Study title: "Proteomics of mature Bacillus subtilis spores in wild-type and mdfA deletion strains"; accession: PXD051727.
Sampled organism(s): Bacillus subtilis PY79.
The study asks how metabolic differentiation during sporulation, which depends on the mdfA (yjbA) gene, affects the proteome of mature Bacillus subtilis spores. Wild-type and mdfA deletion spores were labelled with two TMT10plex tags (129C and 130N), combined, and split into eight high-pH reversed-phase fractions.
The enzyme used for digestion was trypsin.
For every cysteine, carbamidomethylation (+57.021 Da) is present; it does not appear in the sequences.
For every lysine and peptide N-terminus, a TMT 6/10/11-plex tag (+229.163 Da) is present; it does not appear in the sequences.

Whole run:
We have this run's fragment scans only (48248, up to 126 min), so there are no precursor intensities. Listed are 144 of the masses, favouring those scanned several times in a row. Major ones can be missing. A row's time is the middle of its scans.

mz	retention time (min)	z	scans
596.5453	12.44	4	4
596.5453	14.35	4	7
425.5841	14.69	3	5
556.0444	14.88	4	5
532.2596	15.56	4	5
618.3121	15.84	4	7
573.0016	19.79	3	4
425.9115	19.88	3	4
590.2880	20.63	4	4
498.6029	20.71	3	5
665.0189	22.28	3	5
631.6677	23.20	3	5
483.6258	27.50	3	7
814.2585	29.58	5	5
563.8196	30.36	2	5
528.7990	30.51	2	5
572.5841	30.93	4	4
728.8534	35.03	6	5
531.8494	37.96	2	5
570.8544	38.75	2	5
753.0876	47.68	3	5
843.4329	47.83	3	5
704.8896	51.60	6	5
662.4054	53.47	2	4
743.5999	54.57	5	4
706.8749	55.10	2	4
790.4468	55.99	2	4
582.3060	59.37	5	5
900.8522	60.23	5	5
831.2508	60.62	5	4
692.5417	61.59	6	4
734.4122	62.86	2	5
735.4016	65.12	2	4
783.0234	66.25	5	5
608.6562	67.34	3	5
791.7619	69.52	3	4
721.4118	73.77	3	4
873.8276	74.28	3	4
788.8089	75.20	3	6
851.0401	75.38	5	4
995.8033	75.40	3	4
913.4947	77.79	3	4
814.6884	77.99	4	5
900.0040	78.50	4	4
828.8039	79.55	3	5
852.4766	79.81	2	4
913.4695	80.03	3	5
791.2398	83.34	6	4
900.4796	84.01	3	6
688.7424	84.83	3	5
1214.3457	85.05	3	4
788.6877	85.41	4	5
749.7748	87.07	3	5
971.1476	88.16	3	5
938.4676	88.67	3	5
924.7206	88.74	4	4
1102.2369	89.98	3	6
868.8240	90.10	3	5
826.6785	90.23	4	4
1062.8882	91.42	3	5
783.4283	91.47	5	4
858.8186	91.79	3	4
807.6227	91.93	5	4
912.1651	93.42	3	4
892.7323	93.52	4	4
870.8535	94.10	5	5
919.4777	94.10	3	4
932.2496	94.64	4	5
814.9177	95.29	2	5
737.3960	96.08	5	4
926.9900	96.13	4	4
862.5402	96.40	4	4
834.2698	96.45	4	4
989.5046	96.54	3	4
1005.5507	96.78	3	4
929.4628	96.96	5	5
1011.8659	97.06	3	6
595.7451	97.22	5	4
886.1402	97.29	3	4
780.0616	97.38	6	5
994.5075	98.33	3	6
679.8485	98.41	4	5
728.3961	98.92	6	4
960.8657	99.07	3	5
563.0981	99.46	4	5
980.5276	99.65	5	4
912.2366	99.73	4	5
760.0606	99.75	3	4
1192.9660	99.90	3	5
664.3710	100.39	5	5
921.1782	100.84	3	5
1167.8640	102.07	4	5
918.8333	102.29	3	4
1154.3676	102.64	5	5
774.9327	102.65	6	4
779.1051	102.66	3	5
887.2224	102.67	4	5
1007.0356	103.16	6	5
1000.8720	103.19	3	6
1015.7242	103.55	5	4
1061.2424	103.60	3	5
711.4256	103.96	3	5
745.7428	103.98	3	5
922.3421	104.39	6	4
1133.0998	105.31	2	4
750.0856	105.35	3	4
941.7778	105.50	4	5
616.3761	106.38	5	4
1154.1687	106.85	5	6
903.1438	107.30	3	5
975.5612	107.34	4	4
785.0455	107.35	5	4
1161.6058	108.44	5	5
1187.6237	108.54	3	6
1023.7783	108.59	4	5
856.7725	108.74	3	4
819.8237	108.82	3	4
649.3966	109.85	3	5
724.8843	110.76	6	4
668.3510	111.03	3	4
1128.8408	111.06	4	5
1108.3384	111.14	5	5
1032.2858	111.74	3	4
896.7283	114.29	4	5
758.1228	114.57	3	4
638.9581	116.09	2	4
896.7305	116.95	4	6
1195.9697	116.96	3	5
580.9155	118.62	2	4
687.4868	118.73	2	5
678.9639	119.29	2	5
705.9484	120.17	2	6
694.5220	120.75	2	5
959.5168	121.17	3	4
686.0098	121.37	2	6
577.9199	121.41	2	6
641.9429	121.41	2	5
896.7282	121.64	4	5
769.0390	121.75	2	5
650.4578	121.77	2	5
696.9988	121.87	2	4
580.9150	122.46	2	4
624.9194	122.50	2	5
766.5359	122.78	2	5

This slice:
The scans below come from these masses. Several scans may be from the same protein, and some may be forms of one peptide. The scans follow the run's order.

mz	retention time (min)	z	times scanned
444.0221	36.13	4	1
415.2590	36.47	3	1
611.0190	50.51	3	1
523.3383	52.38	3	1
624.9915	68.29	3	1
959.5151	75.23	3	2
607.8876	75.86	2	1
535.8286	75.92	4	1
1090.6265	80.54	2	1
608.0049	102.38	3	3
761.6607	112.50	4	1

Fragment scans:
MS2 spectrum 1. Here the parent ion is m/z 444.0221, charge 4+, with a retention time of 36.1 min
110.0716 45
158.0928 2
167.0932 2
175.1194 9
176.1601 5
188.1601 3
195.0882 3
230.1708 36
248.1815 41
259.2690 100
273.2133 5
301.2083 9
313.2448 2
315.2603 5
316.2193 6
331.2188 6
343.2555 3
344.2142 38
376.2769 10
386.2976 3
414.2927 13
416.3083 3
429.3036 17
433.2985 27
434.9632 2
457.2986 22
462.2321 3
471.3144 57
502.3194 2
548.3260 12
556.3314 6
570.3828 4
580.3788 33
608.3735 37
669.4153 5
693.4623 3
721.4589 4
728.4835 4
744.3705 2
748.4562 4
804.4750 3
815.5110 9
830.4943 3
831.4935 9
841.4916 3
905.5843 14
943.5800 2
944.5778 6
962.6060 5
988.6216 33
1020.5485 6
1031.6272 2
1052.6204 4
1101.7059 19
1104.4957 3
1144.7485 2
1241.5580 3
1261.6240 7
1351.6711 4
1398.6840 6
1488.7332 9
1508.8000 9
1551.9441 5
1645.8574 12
Annotated peaks:
- b3, 471.31
- imm(H), 110.07
- b4, 608.37
- tag ion, 230.17
- y5-CH4SO, 988.62
- a4, 580.38
- y2, 433.30
- y6-CH4SO, 1101.71
- y4, 905.58
- b2, 414.29
- y3, 548.33
- y1, 376.28
- b1, 301.21
- a1, 273.21
- b5, 721.46
- y5, 1052.62
- a2, 386.30
- a5, 693.46
Peptide call: ALGHLM(+15.99)KN(+0.98)GK - 99%
Source protein: Uncharacterized protein YitL (yitL, O06747)

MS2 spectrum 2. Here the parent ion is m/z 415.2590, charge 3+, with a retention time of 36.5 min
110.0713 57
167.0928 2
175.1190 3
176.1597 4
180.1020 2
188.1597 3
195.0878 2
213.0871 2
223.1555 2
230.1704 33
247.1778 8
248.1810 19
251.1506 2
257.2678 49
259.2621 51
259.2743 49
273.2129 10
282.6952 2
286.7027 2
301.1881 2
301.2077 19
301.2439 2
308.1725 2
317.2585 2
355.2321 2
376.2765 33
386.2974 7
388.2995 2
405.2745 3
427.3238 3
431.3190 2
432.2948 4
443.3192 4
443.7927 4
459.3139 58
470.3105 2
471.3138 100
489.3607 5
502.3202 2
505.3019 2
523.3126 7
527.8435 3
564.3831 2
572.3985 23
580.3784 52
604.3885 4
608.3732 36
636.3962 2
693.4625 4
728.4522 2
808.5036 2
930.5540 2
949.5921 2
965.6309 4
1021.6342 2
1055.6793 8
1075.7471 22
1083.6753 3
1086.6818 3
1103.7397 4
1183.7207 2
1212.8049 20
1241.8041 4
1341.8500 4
Against scan 1, the neutral mass is about 529.30 Da lighter. Recurring here: that scan's b1, b3, b4 and y1. Moved by the same mass: scan 1's y5 to 523.31 (y2 here).
Annotated peaks:
- b3, 471.31
- y2-CH4SO, 459.31
- imm(H), 110.07
- a4, 580.38
- b4, 608.37
- tag ion, 230.17
- y1, 376.28
- y3-CH4SO, 572.40
- b1, 301.21
- a1, 273.21
- a2, 386.30
- y2, 523.31
- a3, 443.32
- int. LGH, 308.17
- y3, 636.40
- y2-H2O, 505.30
Peptide call: ALGHLM(+15.99)K - 98%
Source protein: Uncharacterized protein YitL (yitL, O06747)

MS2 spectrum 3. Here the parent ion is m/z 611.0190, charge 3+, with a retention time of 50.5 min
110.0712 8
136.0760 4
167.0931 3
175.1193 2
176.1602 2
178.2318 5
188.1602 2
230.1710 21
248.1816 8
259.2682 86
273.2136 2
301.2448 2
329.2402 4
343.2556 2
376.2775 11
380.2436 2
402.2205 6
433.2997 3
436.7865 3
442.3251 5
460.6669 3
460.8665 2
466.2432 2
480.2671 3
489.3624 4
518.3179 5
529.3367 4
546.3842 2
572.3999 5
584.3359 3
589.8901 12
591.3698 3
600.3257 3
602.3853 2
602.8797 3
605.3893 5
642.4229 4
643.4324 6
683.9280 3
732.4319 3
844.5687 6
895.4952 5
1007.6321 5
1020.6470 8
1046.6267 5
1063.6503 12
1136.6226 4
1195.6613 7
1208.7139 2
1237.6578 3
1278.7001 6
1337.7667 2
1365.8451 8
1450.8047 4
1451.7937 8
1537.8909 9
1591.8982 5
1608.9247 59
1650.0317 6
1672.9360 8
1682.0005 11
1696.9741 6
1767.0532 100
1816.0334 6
Annotated peaks:
- tag ion, 230.17
- y1, 376.28
- y7-CH4SO, 1365.85
- b6, 1195.66
- b2, 402.22
- b7-CH4SO, 1278.70
- y5-CH4SO, 895.50
- b5++, 518.32
- y3-CH4SO, 572.40
- imm(Y), 136.08
- y2, 489.36
- y4-CH4SO, 732.43
- b4++, 436.79
- b3++, 380.24
Peptide call: GDKLYCM(+15.99)LK - 90%
Source protein: Uncharacterized protein YitL (yitL, O06747)

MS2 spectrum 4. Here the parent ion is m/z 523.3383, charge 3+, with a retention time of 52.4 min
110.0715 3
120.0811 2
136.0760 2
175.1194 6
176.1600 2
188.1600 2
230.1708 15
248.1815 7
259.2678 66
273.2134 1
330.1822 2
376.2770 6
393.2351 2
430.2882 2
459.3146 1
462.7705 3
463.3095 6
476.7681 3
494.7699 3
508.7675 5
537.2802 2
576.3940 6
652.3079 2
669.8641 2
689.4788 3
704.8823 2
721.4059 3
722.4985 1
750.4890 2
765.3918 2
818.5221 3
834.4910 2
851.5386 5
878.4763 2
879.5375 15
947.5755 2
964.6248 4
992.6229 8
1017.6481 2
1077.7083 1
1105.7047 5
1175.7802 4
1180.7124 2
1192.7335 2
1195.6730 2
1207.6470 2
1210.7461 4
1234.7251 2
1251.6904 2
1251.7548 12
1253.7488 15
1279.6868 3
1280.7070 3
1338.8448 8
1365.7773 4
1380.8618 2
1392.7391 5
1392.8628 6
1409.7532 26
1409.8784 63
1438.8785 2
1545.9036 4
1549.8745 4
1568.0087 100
Annotated peaks:
- parent, 1568.01
- tag ion, 230.17
- y1, 376.28
- b3, 851.54
- y6, 1175.78
- b4, 964.62
- y5, 818.52
- b2, 750.49
- imm(Y), 136.08
- b6, 1192.73
- b1, 393.24
- b5, 1077.71
- a2, 722.50
Peptide call: YKTILDK - 90%
Source protein: DNA integrity scanning protein DisA (disA, P37573)

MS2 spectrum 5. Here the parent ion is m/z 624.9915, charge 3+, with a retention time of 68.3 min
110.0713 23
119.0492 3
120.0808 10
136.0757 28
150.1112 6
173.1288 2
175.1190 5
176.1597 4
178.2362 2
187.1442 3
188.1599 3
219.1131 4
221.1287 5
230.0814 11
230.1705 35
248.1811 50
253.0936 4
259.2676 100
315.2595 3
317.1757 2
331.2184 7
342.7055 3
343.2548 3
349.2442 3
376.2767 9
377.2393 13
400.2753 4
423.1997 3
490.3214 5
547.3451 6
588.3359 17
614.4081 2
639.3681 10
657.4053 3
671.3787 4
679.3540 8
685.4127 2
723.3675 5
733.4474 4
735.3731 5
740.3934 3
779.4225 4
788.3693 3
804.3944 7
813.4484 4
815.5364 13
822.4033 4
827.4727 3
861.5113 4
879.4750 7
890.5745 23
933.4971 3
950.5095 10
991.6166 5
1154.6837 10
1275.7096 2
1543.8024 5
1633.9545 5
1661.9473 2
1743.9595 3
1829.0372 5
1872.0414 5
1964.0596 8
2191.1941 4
Annotated peaks:
- tag ion, 230.17
- imm(Y), 136.08
- b3, 588.34
- b1, 377.24
- imm(F), 120.08
- y8, 950.51
- y5, 679.35
- b5-H2O, 804.39
- y7, 879.48
- y1, 175.12
- b4, 735.37
- b5, 822.40
- a1, 349.24
Peptide call: FPNM(+15.99)SVATVYNNLR isolated at M+2 - 90%
Source protein: Peroxide operon regulator (perR, P71086)

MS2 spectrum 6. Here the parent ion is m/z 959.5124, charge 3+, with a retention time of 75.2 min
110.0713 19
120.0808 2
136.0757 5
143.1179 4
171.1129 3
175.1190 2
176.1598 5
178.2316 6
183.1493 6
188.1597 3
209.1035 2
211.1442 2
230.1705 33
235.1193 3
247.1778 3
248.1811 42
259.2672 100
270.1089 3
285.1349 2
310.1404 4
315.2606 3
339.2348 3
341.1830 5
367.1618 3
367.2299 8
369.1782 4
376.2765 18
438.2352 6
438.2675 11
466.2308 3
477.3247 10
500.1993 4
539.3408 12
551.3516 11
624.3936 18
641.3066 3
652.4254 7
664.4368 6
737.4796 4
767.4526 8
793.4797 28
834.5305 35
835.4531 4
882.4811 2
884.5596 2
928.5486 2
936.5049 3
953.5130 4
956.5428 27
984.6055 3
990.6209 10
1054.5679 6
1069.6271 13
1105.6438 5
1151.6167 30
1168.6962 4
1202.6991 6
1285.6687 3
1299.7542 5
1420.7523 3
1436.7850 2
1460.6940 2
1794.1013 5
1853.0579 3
Annotated peaks:
- tag ion, 230.17
- y8, 1151.62
- b5, 793.48
- b6, 956.54
- imm(H), 110.07
- y1, 376.28
- b7, 1069.63
- y2, 539.34
- b2, 438.27
- b3, 551.35
- b1, 367.23
- y4, 767.45
- y3, 652.43
- b4, 664.44
- y7, 1054.57
- imm(Y), 136.08
- y6, 953.51
- int. PTADD, 500.20
- b8, 1168.70
- a1, 339.23
- a6, 928.55
- y5, 882.48
Peptide call: HAILEYLVNSM(+15.99)AHPTADDIYK isolated at M+1 - 98%
Source protein: Peroxide operon regulator (perR, P71086)

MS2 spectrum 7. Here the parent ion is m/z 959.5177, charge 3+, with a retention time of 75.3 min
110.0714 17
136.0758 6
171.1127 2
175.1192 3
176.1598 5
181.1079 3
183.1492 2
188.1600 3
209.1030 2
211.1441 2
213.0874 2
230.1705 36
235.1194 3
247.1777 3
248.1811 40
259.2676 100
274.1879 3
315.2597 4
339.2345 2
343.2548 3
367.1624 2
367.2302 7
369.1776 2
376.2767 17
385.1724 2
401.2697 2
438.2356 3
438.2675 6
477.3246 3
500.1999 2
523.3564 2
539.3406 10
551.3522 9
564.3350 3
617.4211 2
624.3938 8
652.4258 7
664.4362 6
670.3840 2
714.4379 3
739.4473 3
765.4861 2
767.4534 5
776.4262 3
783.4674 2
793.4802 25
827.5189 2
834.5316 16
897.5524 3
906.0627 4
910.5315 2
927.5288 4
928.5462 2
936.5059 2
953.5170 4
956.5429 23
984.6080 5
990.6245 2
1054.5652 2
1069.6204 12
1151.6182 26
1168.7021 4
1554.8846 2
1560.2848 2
Annotated peaks:
- tag ion, 230.17
- y8, 1151.62
- b5, 793.48
- b6, 956.54
- imm(H), 110.07
- y1, 376.28
- b7, 1069.62
- y2, 539.34
- b3, 551.35
- y3, 652.43
- b1, 367.23
- imm(Y), 136.08
- b4, 664.44
- b2, 438.27
- y4, 767.45
- b8, 1168.70
- y6, 953.52
- y7, 1054.57
- int. PTADD, 500.20
- a6, 928.55
- a1, 339.23
- a3, 523.36
- a5, 765.49
- int. PTAD, 385.17
Peptide call: HAILEYLVNSM(+15.99)AHPTADDIYK isolated at M+1 - 85%; none of these - 15%
Source protein: Peroxide operon regulator (perR, P71086)

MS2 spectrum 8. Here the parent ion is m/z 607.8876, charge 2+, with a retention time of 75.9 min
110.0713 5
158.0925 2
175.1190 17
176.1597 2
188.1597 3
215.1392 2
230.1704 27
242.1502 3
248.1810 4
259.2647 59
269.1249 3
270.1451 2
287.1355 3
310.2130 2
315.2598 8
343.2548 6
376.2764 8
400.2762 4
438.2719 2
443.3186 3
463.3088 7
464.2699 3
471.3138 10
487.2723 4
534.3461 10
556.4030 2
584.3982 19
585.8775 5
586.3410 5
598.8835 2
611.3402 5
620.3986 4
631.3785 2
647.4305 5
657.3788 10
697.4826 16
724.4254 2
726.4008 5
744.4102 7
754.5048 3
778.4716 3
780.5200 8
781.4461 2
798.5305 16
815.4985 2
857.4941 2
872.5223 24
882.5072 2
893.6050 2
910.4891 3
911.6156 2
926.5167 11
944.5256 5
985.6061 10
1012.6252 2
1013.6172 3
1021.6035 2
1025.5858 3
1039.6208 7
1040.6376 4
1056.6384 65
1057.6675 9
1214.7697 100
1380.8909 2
Annotated peaks:
- parent, 1214.77
- tag ion, 230.17
- y8, 872.52
- b4, 584.40
- y1, 175.12
- b5, 697.48
- b6, 798.53
- b3, 471.31
- b6-H2O, 780.52
- a1, 315.26
- b1, 343.25
- b2, 400.28
- y2-NH3, 287.14
- a3, 443.32
- int. GAL, 242.15
- y5, 631.38
- b7-H2O, 893.61
- y1-NH3, 158.09
- y7, 815.50
- a4, 556.40
- b7, 911.62
- parent-H2O++, 598.88
Peptide call: IGALLTIER - 99%
Source protein: Cyclic di-AMP synthase CdaA (cdaA, Q45589)

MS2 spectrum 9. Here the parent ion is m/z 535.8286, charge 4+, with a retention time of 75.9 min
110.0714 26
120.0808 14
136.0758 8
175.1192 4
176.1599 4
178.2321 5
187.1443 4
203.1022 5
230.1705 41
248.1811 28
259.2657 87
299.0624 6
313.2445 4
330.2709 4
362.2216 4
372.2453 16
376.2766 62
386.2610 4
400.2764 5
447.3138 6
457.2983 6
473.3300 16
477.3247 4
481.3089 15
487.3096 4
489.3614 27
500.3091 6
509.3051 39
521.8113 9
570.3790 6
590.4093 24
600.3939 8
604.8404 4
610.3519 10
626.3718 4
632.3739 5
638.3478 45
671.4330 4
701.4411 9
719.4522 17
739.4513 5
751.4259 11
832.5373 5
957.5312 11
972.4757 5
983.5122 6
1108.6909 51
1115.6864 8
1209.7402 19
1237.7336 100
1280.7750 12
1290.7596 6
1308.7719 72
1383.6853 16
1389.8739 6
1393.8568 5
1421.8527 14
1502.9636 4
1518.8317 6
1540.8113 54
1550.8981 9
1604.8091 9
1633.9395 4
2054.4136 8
Annotated peaks:
- b7, 1237.73
- b8, 1308.77
- y1, 376.28
- b6, 1108.69
- b4, 638.35
- tag ion, 230.17
- b3, 509.31
- y2, 489.36
- imm(H), 110.07
- y3, 590.41
- a7, 1209.74
- y4, 719.45
- b2, 372.25
- a3, 481.31
- b9, 1421.85
- a8, 1280.78
- b5, 751.43
- a4, 610.35
- b10, 1550.90
- y4-H2O, 701.44
- int. ELK, 600.39
- b8-H2O, 1290.76
- y8, 1389.87
- y5, 832.54
- a9, 1393.86
- int. LKEA, 671.43
- b11-H2O, 1633.94
- y9, 1502.96
- int. KE, 487.31
Peptide call: AAHELKEALETLK - 99%
Source protein: Peroxide operon regulator (perR, P71086)

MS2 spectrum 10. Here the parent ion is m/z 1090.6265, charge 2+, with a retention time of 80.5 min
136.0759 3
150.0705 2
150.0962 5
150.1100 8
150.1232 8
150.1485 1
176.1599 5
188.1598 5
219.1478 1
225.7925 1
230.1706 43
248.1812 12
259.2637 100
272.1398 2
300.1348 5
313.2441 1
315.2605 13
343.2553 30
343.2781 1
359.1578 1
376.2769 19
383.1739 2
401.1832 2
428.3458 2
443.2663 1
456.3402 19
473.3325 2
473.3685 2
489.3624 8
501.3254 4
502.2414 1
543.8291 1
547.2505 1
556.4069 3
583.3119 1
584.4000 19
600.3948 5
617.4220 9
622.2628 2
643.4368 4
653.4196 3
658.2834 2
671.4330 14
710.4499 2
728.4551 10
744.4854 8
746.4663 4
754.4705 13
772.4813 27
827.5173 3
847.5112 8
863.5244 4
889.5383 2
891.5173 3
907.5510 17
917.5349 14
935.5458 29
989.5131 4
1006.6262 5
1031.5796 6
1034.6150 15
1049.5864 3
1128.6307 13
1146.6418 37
Annotated peaks: none
Peptide call: unknown

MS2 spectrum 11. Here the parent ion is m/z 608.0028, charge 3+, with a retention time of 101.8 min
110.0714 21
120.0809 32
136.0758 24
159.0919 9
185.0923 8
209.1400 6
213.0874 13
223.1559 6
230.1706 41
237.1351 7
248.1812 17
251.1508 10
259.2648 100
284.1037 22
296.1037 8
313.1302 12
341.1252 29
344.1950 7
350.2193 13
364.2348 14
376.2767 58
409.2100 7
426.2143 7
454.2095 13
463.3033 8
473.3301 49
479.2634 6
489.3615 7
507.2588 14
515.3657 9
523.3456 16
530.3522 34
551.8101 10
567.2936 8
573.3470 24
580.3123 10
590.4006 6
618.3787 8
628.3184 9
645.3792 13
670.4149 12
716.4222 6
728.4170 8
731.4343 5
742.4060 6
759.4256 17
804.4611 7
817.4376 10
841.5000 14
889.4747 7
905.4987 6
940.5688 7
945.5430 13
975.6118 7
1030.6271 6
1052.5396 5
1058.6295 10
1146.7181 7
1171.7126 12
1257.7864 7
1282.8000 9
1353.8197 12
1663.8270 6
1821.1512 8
Annotated peaks:
- y1, 376.28
- tag ion, 230.17
- imm(F), 120.08
- imm(Y), 136.08
- b3, 573.35
- b4, 759.43
- y2, 523.35
- y3, 670.41
- imm(W), 159.09
- a4, 731.43
Peptide call: TIEWYTEFFK - 90%
Source protein: Putative sugar dehydratase/epimerase YfnG (yfnG, O06485)

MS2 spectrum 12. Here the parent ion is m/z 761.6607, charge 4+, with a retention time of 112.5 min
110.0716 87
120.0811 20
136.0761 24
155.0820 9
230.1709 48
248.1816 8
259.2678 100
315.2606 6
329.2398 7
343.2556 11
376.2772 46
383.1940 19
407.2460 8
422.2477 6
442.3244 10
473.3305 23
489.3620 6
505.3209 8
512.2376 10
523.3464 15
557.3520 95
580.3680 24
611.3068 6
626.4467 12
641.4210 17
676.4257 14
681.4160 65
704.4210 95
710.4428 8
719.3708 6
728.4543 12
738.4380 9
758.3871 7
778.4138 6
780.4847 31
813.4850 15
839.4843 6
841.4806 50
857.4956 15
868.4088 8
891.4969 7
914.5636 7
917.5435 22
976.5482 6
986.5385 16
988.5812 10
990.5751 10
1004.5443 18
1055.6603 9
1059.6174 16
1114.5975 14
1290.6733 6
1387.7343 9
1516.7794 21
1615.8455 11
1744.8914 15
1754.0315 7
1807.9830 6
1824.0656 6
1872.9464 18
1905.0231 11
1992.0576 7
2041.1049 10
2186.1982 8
Annotated peaks:
- b3, 557.35
- b4, 704.42
- imm(H), 110.07
- y4, 681.42
- b5, 841.48
- tag ion, 230.17
- y1, 376.28
- y5, 780.48
- imm(Y), 136.08
- y3, 580.37
- y6, 917.54
- imm(F), 120.08
- int. PGLD, 383.19
- b6, 1004.54
- y8, 1059.62
- b6-H2O, 986.54
- y2, 523.35
- a5, 813.49
- a4, 676.43
- b1, 343.26
- y7, 988.58
- int. PGLDE, 512.24
- b2, 442.32
- int. PG, 155.08
- b11++, 758.39
- a6, 976.55
- a1, 315.26
- int. PGLDEV, 611.31
Peptide call: IVDFHYPGLDEVEQLAAHVTGFK - 99%
Source protein: Peroxide operon regulator (perR, P71086)

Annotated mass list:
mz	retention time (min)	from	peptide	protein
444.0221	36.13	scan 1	ALGHLM(+15.99)KN(+0.98)GK	yitL
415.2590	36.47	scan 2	ALGHLM(+15.99)K	yitL
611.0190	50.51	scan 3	GDKLYCM(+15.99)LK	yitL
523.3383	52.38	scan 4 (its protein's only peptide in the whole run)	YKTILDK	disA (rests on one peptide)
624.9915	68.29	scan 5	FPNM(+15.99)SVATVYNNLR isolated at M+2	perR
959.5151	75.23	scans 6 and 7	HAILEYLVNSM(+15.99)AHPTADDIYK isolated at M+1	perR
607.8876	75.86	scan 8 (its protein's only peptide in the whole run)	IGALLTIER	cdaA (rests on one peptide)
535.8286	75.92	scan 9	AAHELKEALETLK	perR
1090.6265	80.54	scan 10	unassigned	-
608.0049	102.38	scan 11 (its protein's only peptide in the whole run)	TIEWYTEFFK	yfnG (rests on one peptide)
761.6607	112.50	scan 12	IVDFHYPGLDEVEQLAAHVTGFK	perR

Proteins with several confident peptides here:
- Scans 1, 2 and 3: 3 peptides of Uncharacterized protein YitL (yitL, O06747). These scans cover residues 129-137 and 277-286 of its 298 residues.
- Scans 5, 6, 7, 9 and 12: 4 peptides of Peroxide operon regulator (perR, P71086). These scans cover residues 2-14, 25-45, 51-64 and 102-124 of its 145 residues.